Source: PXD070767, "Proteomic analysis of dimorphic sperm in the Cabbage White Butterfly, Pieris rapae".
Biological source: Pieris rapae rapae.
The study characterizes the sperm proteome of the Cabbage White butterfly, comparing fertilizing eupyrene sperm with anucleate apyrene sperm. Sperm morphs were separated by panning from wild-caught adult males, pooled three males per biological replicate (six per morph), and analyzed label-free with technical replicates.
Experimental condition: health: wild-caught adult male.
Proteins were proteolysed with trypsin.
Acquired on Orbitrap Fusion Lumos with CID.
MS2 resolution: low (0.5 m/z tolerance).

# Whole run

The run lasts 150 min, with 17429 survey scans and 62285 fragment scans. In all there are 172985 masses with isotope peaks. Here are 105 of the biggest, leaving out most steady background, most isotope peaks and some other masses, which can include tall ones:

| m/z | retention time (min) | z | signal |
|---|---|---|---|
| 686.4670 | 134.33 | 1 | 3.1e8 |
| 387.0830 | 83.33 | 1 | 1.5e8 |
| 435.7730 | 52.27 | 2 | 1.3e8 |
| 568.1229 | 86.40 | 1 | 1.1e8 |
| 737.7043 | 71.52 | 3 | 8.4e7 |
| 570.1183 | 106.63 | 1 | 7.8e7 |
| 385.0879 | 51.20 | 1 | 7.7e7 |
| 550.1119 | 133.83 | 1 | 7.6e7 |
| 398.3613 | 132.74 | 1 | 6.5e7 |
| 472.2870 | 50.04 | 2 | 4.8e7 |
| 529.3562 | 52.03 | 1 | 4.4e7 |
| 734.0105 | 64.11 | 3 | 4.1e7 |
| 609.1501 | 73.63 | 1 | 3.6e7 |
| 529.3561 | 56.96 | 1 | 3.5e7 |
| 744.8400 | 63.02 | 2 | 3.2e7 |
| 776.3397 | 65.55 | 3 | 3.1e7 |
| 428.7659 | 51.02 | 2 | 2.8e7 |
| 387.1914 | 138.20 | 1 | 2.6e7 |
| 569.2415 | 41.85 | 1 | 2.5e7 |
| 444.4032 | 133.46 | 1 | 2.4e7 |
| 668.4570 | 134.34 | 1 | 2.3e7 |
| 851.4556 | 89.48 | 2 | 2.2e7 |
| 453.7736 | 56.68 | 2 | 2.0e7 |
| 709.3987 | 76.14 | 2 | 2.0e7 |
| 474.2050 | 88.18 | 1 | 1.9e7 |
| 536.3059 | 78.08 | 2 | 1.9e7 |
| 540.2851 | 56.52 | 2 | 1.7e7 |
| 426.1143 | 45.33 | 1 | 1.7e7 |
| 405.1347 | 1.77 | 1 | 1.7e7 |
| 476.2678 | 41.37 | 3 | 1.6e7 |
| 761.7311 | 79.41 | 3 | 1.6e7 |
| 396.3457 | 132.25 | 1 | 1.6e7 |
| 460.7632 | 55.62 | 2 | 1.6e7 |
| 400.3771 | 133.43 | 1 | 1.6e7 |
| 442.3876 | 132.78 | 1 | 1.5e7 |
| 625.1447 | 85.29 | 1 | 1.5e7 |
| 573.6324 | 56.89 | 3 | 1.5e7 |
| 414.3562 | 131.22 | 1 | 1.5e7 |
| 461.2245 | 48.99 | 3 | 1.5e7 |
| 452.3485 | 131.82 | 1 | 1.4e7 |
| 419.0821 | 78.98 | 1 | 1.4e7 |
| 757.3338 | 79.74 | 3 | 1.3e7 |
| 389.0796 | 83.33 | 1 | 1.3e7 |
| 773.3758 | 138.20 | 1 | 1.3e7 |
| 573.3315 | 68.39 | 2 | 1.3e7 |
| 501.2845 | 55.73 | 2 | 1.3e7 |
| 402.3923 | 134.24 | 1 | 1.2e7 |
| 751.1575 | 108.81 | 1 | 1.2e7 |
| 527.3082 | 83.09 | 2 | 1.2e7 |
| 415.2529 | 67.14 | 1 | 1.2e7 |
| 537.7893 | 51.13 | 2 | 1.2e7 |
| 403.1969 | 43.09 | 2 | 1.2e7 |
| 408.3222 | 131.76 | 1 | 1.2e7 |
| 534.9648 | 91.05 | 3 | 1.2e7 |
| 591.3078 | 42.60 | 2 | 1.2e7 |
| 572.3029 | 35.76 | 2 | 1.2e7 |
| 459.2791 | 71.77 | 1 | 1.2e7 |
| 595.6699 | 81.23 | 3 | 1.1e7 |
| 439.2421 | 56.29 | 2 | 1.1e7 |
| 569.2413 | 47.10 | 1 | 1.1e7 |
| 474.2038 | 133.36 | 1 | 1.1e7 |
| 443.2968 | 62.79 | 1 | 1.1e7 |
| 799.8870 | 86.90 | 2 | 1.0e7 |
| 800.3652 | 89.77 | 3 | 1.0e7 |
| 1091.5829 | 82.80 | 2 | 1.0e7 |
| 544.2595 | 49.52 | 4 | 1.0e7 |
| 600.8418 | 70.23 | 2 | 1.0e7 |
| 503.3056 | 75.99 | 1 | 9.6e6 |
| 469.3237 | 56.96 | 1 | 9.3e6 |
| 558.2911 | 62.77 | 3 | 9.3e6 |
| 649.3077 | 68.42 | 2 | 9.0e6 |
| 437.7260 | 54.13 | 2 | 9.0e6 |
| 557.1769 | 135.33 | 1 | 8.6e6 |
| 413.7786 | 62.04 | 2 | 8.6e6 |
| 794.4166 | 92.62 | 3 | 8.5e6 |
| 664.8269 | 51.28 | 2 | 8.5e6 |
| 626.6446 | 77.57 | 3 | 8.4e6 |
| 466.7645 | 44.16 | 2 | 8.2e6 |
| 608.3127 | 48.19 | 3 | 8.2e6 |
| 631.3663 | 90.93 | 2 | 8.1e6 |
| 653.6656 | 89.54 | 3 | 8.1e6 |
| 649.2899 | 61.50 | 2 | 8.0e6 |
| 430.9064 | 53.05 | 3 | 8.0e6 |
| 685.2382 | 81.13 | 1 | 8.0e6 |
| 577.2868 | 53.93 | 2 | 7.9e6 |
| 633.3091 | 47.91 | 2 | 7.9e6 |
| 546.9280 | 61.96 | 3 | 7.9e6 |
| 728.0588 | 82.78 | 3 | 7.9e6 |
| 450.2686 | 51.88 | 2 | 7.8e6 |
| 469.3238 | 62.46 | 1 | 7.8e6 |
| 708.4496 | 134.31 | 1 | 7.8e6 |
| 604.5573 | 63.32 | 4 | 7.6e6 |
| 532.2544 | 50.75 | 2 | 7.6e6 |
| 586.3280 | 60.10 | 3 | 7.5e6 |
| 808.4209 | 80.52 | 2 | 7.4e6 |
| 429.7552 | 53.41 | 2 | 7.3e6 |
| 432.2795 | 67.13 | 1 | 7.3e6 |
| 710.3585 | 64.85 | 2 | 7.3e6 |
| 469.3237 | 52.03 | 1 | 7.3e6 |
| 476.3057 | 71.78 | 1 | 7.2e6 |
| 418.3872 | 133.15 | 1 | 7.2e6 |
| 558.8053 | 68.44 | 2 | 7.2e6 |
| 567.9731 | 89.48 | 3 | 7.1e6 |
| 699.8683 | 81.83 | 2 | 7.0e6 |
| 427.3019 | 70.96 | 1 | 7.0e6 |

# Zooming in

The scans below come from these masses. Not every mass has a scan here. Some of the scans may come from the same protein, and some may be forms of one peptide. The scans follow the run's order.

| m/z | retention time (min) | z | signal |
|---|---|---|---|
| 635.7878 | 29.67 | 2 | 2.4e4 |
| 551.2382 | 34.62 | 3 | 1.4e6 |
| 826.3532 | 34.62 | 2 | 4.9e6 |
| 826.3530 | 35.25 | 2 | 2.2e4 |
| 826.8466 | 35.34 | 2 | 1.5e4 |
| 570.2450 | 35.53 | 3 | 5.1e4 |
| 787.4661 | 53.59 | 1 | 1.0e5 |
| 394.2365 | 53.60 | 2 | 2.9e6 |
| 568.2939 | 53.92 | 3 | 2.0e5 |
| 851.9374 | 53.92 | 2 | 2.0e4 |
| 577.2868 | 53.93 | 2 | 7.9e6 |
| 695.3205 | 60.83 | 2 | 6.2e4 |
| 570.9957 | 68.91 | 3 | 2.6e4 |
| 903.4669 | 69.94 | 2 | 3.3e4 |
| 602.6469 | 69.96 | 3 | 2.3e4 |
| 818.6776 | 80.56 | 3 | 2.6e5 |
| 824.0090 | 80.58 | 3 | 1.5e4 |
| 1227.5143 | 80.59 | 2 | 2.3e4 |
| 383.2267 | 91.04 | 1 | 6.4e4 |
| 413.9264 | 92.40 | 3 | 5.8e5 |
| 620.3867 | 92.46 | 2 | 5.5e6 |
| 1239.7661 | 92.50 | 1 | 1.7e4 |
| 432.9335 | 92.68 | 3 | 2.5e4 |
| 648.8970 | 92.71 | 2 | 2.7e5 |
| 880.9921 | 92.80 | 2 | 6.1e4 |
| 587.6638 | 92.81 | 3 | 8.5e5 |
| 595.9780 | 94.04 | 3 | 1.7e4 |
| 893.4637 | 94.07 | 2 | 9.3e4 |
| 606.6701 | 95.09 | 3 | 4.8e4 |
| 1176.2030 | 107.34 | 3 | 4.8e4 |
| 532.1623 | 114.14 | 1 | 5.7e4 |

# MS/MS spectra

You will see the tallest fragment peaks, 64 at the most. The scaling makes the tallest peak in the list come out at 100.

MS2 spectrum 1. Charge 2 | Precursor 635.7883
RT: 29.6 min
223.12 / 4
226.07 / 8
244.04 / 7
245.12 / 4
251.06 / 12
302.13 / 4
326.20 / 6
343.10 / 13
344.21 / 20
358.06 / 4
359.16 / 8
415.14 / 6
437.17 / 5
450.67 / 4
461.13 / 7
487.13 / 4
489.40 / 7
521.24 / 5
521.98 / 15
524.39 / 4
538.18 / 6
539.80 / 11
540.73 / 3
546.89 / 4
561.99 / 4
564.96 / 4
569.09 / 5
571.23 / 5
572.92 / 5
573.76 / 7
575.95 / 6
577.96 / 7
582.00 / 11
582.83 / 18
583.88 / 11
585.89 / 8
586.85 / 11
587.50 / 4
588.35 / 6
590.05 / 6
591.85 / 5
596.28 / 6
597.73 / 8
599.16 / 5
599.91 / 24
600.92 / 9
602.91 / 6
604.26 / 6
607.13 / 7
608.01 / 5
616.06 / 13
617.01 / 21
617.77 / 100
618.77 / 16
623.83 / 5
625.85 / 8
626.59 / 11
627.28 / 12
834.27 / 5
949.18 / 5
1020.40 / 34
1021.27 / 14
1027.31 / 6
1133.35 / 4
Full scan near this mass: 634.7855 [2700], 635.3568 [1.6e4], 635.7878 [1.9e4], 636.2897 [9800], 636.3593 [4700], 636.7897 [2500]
Assigned peaks: y2 +PK at 244.04, y7 at 834.27, y9 +AD at 1020.40, b2 +HL at 251.06, b4 +AD at 437.17, b9 at 1027.31, y2-H2O at 226.07, y6-H2O^2 at 344.21, a2 at 223.12, parent-H2O^2 at 626.59, y9 M+1 at 1021.27
Sequence: HLADEC(cam)TEAPK
Confidence in the match: firm, 99%

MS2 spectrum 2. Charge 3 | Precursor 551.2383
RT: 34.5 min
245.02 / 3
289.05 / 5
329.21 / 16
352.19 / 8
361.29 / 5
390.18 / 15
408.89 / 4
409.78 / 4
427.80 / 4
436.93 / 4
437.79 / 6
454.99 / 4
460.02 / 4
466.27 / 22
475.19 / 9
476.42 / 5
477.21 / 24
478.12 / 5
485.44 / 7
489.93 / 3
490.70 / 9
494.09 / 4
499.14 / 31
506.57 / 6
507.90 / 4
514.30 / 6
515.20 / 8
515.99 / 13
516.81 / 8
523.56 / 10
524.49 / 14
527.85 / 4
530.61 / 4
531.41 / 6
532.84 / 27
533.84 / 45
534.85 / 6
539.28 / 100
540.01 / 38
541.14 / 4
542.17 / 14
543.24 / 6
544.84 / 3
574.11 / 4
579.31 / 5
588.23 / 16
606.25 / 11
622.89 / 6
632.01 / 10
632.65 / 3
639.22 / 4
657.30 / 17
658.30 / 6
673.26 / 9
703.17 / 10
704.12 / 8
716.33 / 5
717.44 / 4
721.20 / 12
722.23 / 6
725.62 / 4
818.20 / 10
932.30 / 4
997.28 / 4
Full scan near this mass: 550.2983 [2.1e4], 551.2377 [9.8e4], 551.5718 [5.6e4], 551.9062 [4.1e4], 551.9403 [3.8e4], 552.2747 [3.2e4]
Assigned peaks: y2 +NR at 289.05, y3 +T at 390.18, y4 +S at 477.21, y5 +E at 606.25, y6 +D at 721.20, y8^2 +DL at 475.19, y9^2 +E at 539.28, b5 at 574.11, b6 +E at 703.17, b7 +D at 818.20, b9^2 +LD at 523.56, b11^2 +ES at 632.01, y8-NH3 at 932.30, b12-H2O^2 at 673.26, b6^2 or y6-H2O^2 at 352.19, b8^2 or y8-H2O^2 at 466.27, b10^2 or y5-H2O at 588.23, y4 M+1 at 478.12, y6 M+1 at 722.23
Sequence: TTQENEDLDESTNR
Confidence in the match: firm, 99%

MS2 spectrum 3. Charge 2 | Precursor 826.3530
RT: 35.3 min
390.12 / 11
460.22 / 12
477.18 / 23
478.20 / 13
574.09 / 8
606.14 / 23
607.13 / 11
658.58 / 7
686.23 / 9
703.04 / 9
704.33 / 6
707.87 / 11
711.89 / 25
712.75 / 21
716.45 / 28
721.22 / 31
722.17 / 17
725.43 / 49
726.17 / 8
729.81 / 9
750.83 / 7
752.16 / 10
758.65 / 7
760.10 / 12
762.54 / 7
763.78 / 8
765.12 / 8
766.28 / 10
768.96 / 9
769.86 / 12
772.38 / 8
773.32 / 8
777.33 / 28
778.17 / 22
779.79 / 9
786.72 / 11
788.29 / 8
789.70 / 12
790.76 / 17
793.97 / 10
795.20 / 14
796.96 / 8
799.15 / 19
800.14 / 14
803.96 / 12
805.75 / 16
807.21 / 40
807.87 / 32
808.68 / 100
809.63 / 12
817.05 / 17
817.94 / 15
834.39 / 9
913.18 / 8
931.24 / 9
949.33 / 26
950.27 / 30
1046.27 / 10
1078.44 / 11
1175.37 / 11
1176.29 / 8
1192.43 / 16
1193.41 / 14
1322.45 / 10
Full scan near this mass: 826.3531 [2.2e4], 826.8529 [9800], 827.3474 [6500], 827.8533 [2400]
The same neutral mass as scan 2, at another charge. The peaks in common include that scan's b5, y3, y4, y5 and y6.
Assigned peaks: y3 +TNR at 390.12, y4 +S at 477.18, y5 +E at 606.14, y6 +D at 721.22, y7 +L at 834.39, y8 +D at 949.33, y9 +E at 1078.44, y10 +N at 1192.43, y12^2 +QE at 725.43, b4 at 460.22, b5 +N at 574.09, b8 +EDL at 931.24, b9 +D at 1046.27, b10 +E at 1175.37, y6-NH3 at 704.33, b6-NH3 at 686.23, y5 M+1 at 607.13, y6 M+1 at 722.17, b10 M+1 at 1176.29, y10 M+1 at 1193.41
Sequence: TTQENEDLDESTNR
Confidence in the match: firm, 99%

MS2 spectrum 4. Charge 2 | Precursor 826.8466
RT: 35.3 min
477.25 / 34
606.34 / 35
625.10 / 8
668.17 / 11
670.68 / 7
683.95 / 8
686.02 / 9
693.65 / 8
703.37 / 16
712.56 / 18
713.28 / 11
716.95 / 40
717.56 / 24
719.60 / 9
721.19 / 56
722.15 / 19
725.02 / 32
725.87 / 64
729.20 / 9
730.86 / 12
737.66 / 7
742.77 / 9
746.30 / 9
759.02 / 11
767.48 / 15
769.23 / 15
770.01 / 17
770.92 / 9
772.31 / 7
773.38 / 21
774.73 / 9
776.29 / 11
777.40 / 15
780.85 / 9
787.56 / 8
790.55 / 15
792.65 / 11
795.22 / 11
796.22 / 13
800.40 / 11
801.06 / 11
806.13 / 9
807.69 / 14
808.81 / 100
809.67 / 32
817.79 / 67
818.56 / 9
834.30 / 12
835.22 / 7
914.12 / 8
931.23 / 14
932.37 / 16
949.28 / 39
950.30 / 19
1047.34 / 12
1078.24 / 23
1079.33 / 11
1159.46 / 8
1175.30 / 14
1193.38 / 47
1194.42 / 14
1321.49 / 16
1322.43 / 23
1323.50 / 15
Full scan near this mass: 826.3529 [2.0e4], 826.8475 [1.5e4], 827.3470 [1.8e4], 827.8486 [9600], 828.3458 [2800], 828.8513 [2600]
Relative to scan 2, the neutral mass is about 0.99 Da heavier. Recurring here: scan 2's y4, y5 and y6.
Assigned peaks: y4 at 477.25, y5 +E at 606.34, y6 +D at 721.19, y7 +L at 834.30, y8 +D at 949.28, y9 +E at 1078.24, y10 +N(deam) at 1193.38, y11 +E at 1322.43, y12^2 +Q at 725.87, y13^2 +T at 776.29, b8 at 932.37, b9 +D at 1047.34, b6-H2O at 686.02, b7-H2O at 801.06, b10-NH3 at 1159.46, parent-H2O^2 at 817.79, y6 M+1 at 722.15, y7 M+1 at 835.22, y8 M+1 at 950.30, y9 M+1 at 1079.33, y10 M+1 at 1194.42, y11 M+1 at 1323.50
Sequence: TTQEN(deam)EDLDESTNR
Confidence in the match: good, 85%

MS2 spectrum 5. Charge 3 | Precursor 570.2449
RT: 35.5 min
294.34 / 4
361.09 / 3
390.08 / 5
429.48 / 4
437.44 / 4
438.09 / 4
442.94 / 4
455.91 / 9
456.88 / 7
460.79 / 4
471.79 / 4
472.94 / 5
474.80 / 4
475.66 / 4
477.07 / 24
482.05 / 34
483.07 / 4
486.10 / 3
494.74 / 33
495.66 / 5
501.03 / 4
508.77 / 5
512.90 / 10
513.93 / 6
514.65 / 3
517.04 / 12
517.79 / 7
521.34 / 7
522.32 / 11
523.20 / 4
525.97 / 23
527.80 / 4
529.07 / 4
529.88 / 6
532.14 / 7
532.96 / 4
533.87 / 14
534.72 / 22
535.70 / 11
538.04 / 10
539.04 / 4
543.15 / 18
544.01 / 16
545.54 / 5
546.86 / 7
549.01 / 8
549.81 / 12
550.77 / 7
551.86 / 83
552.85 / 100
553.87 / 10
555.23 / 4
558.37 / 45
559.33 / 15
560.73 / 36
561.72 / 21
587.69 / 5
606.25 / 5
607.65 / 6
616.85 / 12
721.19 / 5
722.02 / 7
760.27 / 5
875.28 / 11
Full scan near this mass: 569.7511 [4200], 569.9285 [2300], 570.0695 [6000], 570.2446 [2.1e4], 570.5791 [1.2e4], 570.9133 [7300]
Assigned peaks: y3 +TNR at 390.08, y4 +S at 477.07, y5 +E at 606.25, y6 +D at 721.19, b4 at 517.04, b6 +NE at 760.27, b7 +D at 875.28, b8^2 +L at 494.74, b9^2 +D at 551.86, b10^2 +E at 616.85, b9-H2O^2 at 543.15
Sequence: (cam)-TTQENEDLDESTNR
Confidence in the match: speculative, 35%

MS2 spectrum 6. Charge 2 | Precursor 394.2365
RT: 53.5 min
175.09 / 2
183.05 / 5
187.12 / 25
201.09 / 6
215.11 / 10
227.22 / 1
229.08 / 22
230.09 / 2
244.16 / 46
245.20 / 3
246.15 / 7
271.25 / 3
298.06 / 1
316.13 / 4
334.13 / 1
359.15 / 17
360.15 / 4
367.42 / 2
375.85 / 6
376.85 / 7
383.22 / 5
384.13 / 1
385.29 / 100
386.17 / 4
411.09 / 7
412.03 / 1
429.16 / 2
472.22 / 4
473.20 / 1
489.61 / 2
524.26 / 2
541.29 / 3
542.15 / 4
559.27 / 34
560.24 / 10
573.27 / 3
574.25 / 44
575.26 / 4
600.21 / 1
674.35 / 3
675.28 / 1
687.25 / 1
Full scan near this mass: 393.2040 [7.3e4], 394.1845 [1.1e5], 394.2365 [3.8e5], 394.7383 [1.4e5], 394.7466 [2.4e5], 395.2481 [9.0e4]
Assigned peaks: y1 +R at 175.09, y2 +A at 246.15, y3 +L at 359.15, y4 +L at 472.22, y5 +S at 559.27, y6 +D at 674.35, b2 +LD at 229.08, b3 +S at 316.13, b4 +L at 429.16, y5-H2O at 541.29, b4-H2O at 411.09, b5-H2O at 524.26, a2 at 201.09, parent-H2O^2 at 385.29, y3 M+1 at 360.15, b4-H2O M+1 at 412.03, y4 M+1 at 473.20, y5 M+1 at 560.24, y6 M+1 at 675.28
Sequence: LDSLLAR
Confidence in the match: good, 90%

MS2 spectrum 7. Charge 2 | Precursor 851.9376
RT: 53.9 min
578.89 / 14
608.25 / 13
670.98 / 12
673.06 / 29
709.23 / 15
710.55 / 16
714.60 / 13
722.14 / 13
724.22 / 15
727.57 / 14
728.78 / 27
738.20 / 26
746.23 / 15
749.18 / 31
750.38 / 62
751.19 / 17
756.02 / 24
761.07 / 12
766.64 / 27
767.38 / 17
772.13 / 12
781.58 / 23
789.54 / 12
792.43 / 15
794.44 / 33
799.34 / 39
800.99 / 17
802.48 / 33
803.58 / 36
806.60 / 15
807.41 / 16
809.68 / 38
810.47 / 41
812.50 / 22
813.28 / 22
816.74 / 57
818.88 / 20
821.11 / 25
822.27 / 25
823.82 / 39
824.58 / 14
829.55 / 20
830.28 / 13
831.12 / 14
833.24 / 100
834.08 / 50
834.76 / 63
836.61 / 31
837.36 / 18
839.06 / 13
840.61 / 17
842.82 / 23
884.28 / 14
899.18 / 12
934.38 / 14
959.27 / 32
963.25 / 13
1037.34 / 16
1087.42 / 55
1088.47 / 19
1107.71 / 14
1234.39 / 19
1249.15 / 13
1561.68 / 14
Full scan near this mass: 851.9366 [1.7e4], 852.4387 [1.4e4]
Assigned peaks: y5 at 608.25, y6 +T at 709.23, y8 +HL at 959.27, y10 +GA at 1087.42, y11 +F at 1234.39, y14^2 +LQQ at 802.48, b6 at 673.06, parent-H2O^2 at 842.82, y10 M+1 at 1088.47
Sequence: VLQQFGAHLTC(cam)TATR
Confidence in the match: good, 90%

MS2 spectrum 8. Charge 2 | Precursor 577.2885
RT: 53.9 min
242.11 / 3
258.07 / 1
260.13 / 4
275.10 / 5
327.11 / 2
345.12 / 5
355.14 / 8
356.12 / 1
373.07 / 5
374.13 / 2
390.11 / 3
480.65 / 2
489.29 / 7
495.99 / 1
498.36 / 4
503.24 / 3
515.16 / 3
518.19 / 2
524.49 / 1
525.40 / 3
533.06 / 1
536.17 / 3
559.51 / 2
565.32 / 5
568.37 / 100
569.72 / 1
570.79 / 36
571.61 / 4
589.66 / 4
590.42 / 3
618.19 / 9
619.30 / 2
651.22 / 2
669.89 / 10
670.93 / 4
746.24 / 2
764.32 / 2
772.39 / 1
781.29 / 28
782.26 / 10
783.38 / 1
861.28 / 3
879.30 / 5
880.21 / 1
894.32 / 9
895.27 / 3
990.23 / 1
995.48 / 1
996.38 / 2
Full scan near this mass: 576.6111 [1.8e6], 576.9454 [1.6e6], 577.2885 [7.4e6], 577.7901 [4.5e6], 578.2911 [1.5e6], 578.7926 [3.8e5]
Assigned peaks: y2 +QK at 275.10, y3 +D at 390.11, y4 +L at 503.24, y5 +D at 618.19, y6 +Y at 781.29, y7 +I at 894.32, y8^2 +T at 498.36, b3 +TGT at 260.13, b5 +IY at 536.17, b6 +D at 651.22, b8 +LD at 879.30, b3-H2O at 242.11, b4-H2O at 355.14, b5-H2O at 518.19, b7-H2O at 746.24, b8-H2O at 861.28, a4 at 345.12, parent-H2O^2 at 568.37, b4-H2O M+1 at 356.12, y5 M+1 at 619.30, y6 M+1 at 782.26, b8 M+1 at 880.21, y7 M+1 at 895.27
Sequence: TGTIYDLDQK
Confidence in the match: firm, 99%

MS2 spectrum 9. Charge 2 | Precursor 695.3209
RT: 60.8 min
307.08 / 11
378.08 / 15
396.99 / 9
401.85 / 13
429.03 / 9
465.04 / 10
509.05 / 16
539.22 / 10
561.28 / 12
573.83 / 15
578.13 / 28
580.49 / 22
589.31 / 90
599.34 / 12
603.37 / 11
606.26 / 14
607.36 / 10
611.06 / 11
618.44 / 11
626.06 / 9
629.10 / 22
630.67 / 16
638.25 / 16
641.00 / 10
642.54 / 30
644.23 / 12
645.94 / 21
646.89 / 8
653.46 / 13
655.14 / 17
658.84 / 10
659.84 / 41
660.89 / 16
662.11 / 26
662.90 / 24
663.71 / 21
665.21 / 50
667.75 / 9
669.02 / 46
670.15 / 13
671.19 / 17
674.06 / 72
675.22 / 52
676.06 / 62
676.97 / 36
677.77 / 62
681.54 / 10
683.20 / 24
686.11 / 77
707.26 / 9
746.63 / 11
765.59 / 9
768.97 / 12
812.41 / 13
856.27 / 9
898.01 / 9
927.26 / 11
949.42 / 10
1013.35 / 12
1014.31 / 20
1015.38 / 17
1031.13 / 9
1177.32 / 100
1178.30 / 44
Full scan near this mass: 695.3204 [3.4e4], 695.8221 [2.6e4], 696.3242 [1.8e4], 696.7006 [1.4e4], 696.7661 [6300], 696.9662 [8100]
Assigned peaks: y2 +C(cam)K at 307.08, y3 +A at 378.08, y6 +SEA at 665.21, y8 +DF at 927.26, y9 +S at 1014.31, y10 +Y at 1177.32, y10^2 at 589.31, b6-H2O at 707.26, y5 or b5 at 578.13, b7 or y7 at 812.41, parent-H2O^2 at 686.11, y10 M+1 at 1178.30
Sequence: LVYSDFSEAAC(cam)K
Confidence in the match: firm, 99%

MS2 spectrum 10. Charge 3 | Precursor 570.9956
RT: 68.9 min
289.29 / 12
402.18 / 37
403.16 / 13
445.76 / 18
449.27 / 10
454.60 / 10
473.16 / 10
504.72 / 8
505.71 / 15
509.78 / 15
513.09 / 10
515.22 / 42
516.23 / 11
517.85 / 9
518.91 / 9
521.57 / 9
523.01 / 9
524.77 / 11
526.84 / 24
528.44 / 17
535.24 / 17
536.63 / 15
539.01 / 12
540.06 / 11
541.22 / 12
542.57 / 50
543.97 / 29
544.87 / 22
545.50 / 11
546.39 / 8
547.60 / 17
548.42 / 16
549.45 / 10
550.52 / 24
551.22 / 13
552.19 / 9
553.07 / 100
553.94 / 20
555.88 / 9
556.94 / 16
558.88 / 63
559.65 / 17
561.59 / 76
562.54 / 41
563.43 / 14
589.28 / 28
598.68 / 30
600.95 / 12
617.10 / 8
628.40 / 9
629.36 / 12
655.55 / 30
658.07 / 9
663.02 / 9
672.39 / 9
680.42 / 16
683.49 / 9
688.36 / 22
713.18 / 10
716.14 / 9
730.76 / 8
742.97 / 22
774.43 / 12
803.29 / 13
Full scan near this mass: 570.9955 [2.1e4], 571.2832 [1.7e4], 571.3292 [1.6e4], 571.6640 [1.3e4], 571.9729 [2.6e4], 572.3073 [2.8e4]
Assigned peaks: y2 +NR at 289.29, y3 +L at 402.18, y4 +L at 515.22, y5 +I at 628.40, y12^2 at 742.97, b9^2 at 542.57, b10^2 +I at 598.68, b11^2 +L at 655.55, y3 M+1 at 403.16, y4 M+1 at 516.23
Sequence: LLNNEEKELILLNR
Confidence in the match: good, 90%

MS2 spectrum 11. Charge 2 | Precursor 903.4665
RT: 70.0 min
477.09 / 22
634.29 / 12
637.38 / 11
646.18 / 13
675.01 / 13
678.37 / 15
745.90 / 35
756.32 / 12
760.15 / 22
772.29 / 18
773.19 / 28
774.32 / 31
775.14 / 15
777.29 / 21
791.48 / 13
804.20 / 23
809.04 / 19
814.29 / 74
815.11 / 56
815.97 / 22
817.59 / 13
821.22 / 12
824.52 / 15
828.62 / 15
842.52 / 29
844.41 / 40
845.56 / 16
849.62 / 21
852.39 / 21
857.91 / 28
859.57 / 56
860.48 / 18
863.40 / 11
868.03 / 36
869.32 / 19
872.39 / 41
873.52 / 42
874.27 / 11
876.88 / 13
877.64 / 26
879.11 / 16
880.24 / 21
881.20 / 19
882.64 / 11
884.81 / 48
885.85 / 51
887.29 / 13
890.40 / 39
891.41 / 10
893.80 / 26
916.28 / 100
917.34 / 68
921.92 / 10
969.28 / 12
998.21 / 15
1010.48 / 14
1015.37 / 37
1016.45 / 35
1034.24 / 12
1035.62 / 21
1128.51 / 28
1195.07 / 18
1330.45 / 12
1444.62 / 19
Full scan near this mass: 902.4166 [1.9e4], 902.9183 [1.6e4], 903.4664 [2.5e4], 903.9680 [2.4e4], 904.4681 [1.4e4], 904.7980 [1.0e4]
Assigned peaks: y4 at 477.09, y6 +VV at 675.01, y7 +P at 772.29, y8 +S at 859.57, y9 +G at 916.28, y10 +V at 1015.37, y11 +L at 1128.51, y15^2 at 817.59, b6 at 678.37, b7 +L at 791.48, b8 +V at 890.40, b10 +GS at 1034.24, b14 at 1444.62, b7-H2O at 773.19, b7-NH3 at 774.32, b8-H2O at 872.39, b7-NH3 M+1 at 775.14, y8 M+1 at 860.48, b8 M+1 at 891.41, y9 M+1 at 917.34
Sequence: TAVENYLVGSPVVDSQK
Confidence in the match: firm, 99%

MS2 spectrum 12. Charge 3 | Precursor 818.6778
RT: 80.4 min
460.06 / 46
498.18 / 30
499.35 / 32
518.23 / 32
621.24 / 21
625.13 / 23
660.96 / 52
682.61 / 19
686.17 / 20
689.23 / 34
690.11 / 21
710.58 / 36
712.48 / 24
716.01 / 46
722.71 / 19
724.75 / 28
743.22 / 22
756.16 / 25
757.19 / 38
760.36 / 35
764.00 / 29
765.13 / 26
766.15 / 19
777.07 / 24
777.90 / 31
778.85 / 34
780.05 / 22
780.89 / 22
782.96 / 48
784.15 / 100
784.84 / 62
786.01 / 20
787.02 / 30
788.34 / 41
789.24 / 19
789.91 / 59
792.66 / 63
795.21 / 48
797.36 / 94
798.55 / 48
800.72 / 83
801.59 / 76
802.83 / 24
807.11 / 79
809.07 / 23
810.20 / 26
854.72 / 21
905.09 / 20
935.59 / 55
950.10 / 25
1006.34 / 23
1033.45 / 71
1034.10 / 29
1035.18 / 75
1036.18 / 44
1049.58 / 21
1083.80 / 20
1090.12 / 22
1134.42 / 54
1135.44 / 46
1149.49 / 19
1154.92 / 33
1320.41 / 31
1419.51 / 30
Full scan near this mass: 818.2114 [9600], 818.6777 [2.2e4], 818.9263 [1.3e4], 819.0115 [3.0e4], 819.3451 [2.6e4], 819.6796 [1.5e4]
Assigned peaks: y4 at 460.06, y6 +TQ at 689.23, y7 +A at 760.36, y9 +DC(cam) at 1035.18, y9^2 at 518.23, y10 +V at 1134.42, y13^2 +QDA at 724.75, y15^2 +MQ at 854.72, b9 at 1006.34, b11^2 +QD at 625.13, b13 +AV at 1419.51, b13^2 at 710.58, b19^2 at 1033.45, b20^2 +L at 1090.12, b21^2 +E at 1154.92, y7-NH3 at 743.22, y12^2 or b12^2 at 660.96, b12 or y12 at 1320.41, y9 M+1 at 1036.18, y10 M+1 at 1135.44
Sequence: NADMGEEMQQDAVDC(cam)ATQALEK
Confidence in the match: good, 90%

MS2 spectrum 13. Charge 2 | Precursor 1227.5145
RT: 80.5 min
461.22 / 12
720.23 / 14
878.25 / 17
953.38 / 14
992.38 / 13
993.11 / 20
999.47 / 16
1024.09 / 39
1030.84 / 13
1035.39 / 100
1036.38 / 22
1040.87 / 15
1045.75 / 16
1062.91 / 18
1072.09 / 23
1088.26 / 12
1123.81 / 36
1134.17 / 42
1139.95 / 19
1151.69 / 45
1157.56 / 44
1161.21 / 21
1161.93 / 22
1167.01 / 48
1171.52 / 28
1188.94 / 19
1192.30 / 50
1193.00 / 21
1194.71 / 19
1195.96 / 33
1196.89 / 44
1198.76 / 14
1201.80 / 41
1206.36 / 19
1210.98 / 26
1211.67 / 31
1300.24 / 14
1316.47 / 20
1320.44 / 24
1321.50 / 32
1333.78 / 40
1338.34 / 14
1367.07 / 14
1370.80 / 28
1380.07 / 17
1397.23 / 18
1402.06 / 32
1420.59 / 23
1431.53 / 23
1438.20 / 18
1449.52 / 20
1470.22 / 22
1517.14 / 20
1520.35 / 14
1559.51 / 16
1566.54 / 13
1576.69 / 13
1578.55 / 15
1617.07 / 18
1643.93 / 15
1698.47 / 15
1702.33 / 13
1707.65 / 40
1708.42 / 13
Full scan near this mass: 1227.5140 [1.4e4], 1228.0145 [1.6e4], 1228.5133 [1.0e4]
Assigned peaks: y9 at 1035.39, y14 at 1576.69, y15 +M at 1707.65, b8 at 878.25, b10 +QQ at 1134.17, y13-NH3 at 1431.53, y14-NH3 at 1559.51, y12 or b12 at 1320.44, y9 M+1 at 1036.38
Sequence: NADMGEEMQQDAVDC(cam)ATQALEK
Confidence in the match: tentative, 60%

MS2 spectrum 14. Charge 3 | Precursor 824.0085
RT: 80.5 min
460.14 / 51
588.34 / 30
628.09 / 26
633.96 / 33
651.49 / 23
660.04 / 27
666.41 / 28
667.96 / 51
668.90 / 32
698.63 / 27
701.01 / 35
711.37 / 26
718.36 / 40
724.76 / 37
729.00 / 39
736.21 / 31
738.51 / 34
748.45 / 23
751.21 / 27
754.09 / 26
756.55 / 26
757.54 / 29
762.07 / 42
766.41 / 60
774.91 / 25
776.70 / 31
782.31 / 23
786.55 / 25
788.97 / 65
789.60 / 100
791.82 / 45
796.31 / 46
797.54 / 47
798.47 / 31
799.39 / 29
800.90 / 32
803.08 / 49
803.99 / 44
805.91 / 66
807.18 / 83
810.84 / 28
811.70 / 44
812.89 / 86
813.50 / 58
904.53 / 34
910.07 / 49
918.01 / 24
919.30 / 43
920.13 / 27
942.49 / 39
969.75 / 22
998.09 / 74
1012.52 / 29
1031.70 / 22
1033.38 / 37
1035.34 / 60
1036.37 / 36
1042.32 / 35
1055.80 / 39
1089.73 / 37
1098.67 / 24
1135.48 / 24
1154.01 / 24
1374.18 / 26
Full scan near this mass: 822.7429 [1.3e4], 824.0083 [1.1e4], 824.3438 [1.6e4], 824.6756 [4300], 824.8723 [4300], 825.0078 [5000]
Against scan 12, this peptide measures about 15.99 Da heavier. Recurring here: that scan's y4, y9 and y13^2. Moved by the same mass, divided by the ion's charge: that scan's b13^2 to 718.36.
Assigned peaks: y4 at 460.14, y5 +Q at 588.34, y9 at 1035.34, y13^2 at 724.76, y14^2 +Q at 788.97, y16^2 +EM at 919.30, b13^2 at 718.36, y9 M+1 at 1036.37
Sequence: NADM(ox)GEEMQQDAVDC(cam)ATQALEK
Confidence in the match: tentative, 55%
Other contenders: NADMGEEM(ox)QQDAVDC(cam)ATQALEK [speculative, 35%]
Same sequence; the site is what is uncertain.

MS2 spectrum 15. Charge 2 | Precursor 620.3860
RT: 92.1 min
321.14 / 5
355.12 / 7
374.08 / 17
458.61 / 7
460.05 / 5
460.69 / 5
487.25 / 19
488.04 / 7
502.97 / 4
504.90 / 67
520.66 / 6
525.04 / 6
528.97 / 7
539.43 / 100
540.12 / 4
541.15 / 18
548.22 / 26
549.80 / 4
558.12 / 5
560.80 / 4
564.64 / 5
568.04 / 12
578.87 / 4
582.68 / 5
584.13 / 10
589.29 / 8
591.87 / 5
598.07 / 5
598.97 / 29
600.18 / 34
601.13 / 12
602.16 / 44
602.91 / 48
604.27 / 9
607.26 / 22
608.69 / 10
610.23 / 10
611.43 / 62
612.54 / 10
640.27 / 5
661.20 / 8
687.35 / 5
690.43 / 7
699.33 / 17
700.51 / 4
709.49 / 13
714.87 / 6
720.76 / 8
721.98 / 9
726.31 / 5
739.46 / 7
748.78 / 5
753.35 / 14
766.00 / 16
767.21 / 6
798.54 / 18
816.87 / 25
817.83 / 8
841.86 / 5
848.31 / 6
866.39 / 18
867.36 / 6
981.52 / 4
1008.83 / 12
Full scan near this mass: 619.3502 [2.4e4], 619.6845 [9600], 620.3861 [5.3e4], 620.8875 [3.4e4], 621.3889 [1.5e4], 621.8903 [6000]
Assigned peaks: y3 +NLK at 374.08, y4 +L at 487.25, y5 +L at 600.18, y6 +V at 699.33, y7 +V at 798.54, y9^2 +PI at 504.90, y10^2 +S at 548.22, b6 at 541.15, b7 +V at 640.27, b8 +L at 753.35, b9 +L at 866.39, y10-H2O^2 at 539.43, b9-H2O at 848.31, parent-H2O^2 at 611.43, y5 M+1 at 601.13, y6 M+1 at 700.51, b9 M+1 at 867.36
Sequence: GSSPIVVLLNLK
Confidence in the match: firm, 99%

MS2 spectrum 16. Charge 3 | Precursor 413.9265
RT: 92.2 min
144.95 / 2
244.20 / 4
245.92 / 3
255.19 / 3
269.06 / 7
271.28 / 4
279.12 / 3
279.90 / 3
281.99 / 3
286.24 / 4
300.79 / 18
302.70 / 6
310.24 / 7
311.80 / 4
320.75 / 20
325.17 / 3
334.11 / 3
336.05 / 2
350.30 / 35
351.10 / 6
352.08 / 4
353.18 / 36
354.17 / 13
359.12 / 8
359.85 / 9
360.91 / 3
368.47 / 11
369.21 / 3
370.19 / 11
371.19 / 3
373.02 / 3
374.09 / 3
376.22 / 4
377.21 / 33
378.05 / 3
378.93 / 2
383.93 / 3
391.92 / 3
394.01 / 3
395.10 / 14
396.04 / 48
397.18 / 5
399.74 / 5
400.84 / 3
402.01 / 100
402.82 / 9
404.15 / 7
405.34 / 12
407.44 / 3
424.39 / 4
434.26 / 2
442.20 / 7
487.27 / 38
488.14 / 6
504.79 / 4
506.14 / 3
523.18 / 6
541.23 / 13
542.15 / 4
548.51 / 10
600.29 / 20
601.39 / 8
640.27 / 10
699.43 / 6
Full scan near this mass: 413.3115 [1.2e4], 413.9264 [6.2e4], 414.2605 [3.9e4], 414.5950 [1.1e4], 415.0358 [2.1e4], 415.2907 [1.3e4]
Same neutral mass as scan 15, at another charge and at about the same time. The peaks in common include that scan's b6, b7, y3, y4, y5, y6, y9^2 and y10^2.
Assigned peaks: y3 +NLK at 374.09, y4 +L at 487.27, y5 +L at 600.29, y5^2 at 300.79, y6 +V at 699.43, y6^2 at 350.30, y7^2 +V at 399.74, y9^2 +PI at 504.79, y10^2 +S at 548.51, b2 +GS at 144.95, b5 +SPI at 442.20, b6 +V at 541.23, b7 +V at 640.27, b7^2 at 320.75, b8^2 +L at 377.21, b8-H2O^2 at 368.47, y4 M+1 at 488.14, b6 M+1 at 542.15, y5 M+1 at 601.39
Sequence: GSSPIVVLLNLK
Confidence in the match: firm, 99%

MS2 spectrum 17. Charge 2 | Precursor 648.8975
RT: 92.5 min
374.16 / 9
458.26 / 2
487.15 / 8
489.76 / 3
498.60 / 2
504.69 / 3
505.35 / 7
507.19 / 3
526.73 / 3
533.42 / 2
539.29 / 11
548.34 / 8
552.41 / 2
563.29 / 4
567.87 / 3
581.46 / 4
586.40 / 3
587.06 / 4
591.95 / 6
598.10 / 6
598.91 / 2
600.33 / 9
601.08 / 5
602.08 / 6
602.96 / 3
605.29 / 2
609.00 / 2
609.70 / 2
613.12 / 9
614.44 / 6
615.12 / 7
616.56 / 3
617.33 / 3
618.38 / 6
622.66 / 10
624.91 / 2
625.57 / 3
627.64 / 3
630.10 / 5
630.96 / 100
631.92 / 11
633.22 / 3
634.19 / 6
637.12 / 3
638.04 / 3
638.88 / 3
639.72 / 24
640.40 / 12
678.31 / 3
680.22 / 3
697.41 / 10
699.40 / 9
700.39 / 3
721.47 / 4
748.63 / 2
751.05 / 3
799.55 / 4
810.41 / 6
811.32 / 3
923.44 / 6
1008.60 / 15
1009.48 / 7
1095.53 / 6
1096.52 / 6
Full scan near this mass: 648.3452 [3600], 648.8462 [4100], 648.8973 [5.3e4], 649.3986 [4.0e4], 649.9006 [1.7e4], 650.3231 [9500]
Relative to scan 16, this peptide measures about 57.02 Da heavier. Recurring here: scan 16's y3, y4, y5, y6 and y10^2. Moved by the same mass: that scan's b7 to 697.41.
Assigned peaks: y3 +NLK at 374.16, y4 +L at 487.15, y5 +L at 600.33, y6 +V at 699.40, y9 +PIV at 1008.60, y10^2 +S at 548.34, b7 at 697.41, b8 +L at 810.41, b9 +L at 923.44, y10-H2O^2 at 539.29, parent-H2O^2 at 639.72, y6 M+1 at 700.39, b8 M+1 at 811.32
Sequence: (cam)-GSSPIVVLLNLK
Confidence in the match: good, 85%

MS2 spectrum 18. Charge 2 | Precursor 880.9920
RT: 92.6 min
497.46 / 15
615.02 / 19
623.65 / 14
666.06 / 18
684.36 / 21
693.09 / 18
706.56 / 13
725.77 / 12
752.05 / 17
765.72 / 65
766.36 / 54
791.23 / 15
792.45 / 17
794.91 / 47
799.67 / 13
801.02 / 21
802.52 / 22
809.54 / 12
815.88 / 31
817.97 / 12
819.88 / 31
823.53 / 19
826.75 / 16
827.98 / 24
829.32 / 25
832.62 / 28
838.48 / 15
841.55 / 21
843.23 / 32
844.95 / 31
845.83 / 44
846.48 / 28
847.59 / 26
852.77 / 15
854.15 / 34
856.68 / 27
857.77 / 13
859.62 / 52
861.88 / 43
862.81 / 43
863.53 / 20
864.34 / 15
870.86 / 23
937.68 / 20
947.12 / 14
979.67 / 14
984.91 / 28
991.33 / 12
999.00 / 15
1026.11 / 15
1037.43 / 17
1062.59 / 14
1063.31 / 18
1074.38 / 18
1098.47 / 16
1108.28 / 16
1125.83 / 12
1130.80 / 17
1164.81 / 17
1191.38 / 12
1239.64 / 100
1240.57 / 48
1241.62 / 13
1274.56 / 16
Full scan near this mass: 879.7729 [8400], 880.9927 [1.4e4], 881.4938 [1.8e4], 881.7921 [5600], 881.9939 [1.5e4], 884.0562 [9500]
Assigned peaks: y12 at 1239.64, y14^2 +YK at 766.36, y15^2 +D at 823.53, b10 at 1062.59, b12 +VL at 1274.56, y12 M+1 at 1240.57
Sequence: DDYKGSSPIVVLLNLK
Confidence in the match: good, 90%

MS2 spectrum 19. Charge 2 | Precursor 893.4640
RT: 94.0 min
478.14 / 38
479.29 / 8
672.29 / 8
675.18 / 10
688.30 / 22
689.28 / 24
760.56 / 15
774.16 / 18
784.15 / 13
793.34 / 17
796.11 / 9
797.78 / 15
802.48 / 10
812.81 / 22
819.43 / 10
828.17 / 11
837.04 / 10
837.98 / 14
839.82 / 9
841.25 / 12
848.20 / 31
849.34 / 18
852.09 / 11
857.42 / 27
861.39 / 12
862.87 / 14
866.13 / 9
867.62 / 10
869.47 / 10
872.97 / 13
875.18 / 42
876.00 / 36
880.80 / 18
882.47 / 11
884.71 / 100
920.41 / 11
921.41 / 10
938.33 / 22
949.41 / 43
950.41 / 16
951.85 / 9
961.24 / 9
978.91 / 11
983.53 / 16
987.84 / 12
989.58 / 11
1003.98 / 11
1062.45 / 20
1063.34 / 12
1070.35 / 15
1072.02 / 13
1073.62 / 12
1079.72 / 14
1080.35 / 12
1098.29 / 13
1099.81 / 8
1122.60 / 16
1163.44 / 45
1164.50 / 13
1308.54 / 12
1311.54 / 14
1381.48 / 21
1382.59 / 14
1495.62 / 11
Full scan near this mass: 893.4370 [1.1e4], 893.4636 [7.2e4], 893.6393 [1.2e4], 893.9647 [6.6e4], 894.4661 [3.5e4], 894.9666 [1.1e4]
Assigned peaks: y4 at 478.14, y6 +PL at 688.30, y7 +C(cam) at 848.20, y8 +T at 949.41, y9 +L at 1062.45, y10 +T at 1163.44, y12 +AF at 1381.48, b8 at 938.33, b9 +C(cam) at 1098.29, b11 +PL at 1308.54, b8-H2O at 920.41, b9-H2O at 1080.35, parent-H2O^2 at 884.71, y4 M+1 at 479.29, y7 M+1 at 849.34, y8 M+1 at 950.41, y9 M+1 at 1063.34, y10 M+1 at 1164.50, y12 M+1 at 1382.59
Sequence: QYIAFTLTC(cam)PLPSFK
Confidence in the match: firm, 99%

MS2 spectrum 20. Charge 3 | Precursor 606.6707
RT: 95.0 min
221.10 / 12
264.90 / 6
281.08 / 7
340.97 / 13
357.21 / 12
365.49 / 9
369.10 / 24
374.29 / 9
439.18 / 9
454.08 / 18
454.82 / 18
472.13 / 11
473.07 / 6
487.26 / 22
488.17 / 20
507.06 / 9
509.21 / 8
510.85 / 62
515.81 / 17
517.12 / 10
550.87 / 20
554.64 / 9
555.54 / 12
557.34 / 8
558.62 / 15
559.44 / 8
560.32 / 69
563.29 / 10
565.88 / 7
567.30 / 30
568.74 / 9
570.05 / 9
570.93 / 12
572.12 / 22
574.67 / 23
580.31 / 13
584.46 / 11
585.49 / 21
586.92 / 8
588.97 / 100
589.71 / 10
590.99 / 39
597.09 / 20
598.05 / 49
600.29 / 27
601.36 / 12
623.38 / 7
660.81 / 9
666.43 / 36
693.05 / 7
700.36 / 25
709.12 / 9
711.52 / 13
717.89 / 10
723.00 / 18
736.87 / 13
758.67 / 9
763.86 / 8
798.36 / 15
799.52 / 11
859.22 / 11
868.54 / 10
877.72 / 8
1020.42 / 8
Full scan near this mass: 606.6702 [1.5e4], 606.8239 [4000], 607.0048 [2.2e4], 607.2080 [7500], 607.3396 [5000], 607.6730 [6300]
Assigned peaks: y3 +NLK at 374.29, y4 +L at 487.26, y5 +L at 600.29, y7 +VV at 798.36, b8^2 at 454.08, b9 +I at 1020.42, b9^2 at 510.85, b10^2 +V at 560.32, b12^2 +VL at 666.43, b13^2 or b6 at 723.00, y5 M+1 at 601.36
Sequence: (cam)-DDYKGSSPIVVLLNLK
Confidence in the match: speculative, 35%

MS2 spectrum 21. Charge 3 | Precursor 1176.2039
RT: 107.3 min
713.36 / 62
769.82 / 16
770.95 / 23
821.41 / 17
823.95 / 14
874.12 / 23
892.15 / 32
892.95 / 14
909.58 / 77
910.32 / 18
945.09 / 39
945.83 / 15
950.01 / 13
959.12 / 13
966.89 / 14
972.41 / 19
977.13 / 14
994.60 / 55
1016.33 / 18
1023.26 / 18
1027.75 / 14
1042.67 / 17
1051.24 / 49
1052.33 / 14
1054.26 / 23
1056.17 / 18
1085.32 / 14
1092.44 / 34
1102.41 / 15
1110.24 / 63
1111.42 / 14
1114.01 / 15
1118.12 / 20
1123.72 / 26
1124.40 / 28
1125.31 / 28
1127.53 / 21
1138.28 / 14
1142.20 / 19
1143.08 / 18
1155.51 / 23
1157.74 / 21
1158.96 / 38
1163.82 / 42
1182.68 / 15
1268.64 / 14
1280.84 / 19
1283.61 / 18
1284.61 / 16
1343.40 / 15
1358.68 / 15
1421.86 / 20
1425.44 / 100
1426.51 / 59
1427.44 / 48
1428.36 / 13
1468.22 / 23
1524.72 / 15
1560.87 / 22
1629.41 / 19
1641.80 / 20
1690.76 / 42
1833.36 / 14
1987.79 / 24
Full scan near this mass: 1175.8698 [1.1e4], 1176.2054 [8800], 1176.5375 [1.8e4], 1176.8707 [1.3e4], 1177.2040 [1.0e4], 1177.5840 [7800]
Assigned peaks: y9 at 1054.26, y13 at 1425.44, y13^2 at 713.36, y14^2 +I at 769.82, y29^2 at 1560.87, b8 at 959.12, b9 +G at 1016.33, b16^2 at 874.12, b17^2 +A at 909.58, b18^2 +A at 945.09, b19 +V at 1987.79, b19^2 at 994.60, b20^2 +I at 1051.24, a10 at 1085.32, y13 M+1 at 1426.51
Sequence: AGFEYYDLGPGSDTC(cam)IAAVIPGC(cam)GASDLTC(cam)LFK at M+1
Confidence in the match: tentative, 60%

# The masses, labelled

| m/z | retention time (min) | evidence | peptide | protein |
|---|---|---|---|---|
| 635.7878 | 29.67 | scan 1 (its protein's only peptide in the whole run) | HLADEC(cam)TEAPK | Uncharacterized protein (A0A9P0T1P9) (rests on one peptide) |
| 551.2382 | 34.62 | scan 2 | TTQENEDLDESTNR | Uncharacterized protein (A0A9P0TSA3) |
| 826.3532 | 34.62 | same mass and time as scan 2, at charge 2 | TTQENEDLDESTNR | Uncharacterized protein (A0A9P0TSA3) |
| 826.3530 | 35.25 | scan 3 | TTQENEDLDESTNR | Uncharacterized protein (A0A9P0TSA3) |
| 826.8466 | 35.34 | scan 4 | TTQEN(deam)EDLDESTNR | Uncharacterized protein (A0A9P0TSA3) |
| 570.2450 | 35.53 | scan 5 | (cam)-TTQENEDLDESTNR (only a guess) | Uncharacterized protein (A0A9P0TSA3), if the peptide is right |
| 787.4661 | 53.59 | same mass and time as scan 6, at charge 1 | LDSLLAR | Uncharacterized protein (A0A9P0TSA3) |
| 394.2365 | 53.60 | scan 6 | LDSLLAR | Uncharacterized protein (A0A9P0TSA3) |
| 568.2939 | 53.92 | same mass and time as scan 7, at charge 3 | VLQQFGAHLTC(cam)TATR | a variant or close relative of Peptidase M16 N-terminal domain-containing protein (A0A9P0X9T6) |
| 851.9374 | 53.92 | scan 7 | VLQQFGAHLTC(cam)TATR | a variant or close relative of Peptidase M16 N-terminal domain-containing protein (A0A9P0X9T6) |
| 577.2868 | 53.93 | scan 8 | TGTIYDLDQK | a variant or close relative of Uncharacterized protein (A0A9P0TSA3) |
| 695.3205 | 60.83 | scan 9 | LVYSDFSEAAC(cam)K | Bilin-binding protein (F0UYI4) |
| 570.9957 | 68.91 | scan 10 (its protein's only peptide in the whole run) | LLNNEEKELILLNR | Uncharacterized protein (A0A9P0TYX0) (rests on one peptide) |
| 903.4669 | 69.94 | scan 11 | TAVENYLVGSPVVDSQK | Bilin-binding protein (F0UYI4) |
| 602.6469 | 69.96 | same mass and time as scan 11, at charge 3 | TAVENYLVGSPVVDSQK | Bilin-binding protein (F0UYI4) |
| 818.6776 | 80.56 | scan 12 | NADMGEEMQQDAVDC(cam)ATQALEK | Dynein light chain (A0A821PAI9) |
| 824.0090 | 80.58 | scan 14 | NADM(ox)GEEMQQDAVDC(cam)ATQALEK (site uncertain) | Dynein light chain (A0A821PAI9) |
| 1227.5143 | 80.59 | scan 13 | NADMGEEMQQDAVDC(cam)ATQALEK (uncertain) | Dynein light chain (A0A821PAI9), if the peptide is right |
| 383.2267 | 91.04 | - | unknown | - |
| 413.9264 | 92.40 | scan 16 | GSSPIVVLLNLK | Uncharacterized protein (A0A9P0TSA3) |
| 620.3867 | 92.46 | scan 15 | GSSPIVVLLNLK | Uncharacterized protein (A0A9P0TSA3) |
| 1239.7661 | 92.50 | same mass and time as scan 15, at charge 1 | GSSPIVVLLNLK | Uncharacterized protein (A0A9P0TSA3) |
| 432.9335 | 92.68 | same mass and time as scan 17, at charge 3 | (cam)-GSSPIVVLLNLK | Uncharacterized protein (A0A9P0TSA3) |
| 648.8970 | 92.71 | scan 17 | (cam)-GSSPIVVLLNLK | Uncharacterized protein (A0A9P0TSA3) |
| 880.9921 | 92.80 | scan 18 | DDYKGSSPIVVLLNLK | Uncharacterized protein (A0A9P0TSA3) |
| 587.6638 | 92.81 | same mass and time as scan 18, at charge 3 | DDYKGSSPIVVLLNLK | Uncharacterized protein (A0A9P0TSA3) |
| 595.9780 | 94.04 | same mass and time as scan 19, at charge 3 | QYIAFTLTC(cam)PLPSFK | Peptidase M16 N-terminal domain-containing protein (A0A9P0X9T6) |
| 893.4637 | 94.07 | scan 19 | QYIAFTLTC(cam)PLPSFK | Peptidase M16 N-terminal domain-containing protein (A0A9P0X9T6) |
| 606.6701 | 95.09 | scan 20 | (cam)-DDYKGSSPIVVLLNLK (only a guess) | Uncharacterized protein (A0A9P0TSA3), if the peptide is right |
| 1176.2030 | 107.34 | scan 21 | AGFEYYDLGPGSDTC(cam)IAAVIPGC(cam)GASDLTC(cam)LFK at M+1 (uncertain) | Peptidase M16 N-terminal domain-containing protein (A0A9P0X9T6), if the peptide is right |
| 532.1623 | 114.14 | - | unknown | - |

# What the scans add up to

- Scans 2, 3, 4, 6, 8, 15, 16, 17 and 18: 5 peptides of Uncharacterized protein (PIBRA_LOCUS13185, A0A9P0TSA3, Pieris brassicae) or of its close relatives. Scans 5 and 20 may belong here too.
- Scans 7 and 19: 2 peptides of Peptidase M16 N-terminal domain-containing protein (PIBRA_LOCUS4189, A0A9P0X9T6, Pieris brassicae) or of its close relatives. Scan 21 may belong here too.
- Scans 9 and 11: 2 peptides of Bilin-binding protein (F0UYI4, Pieris rapae). These scans cover residues 158-186 of its 189 residues.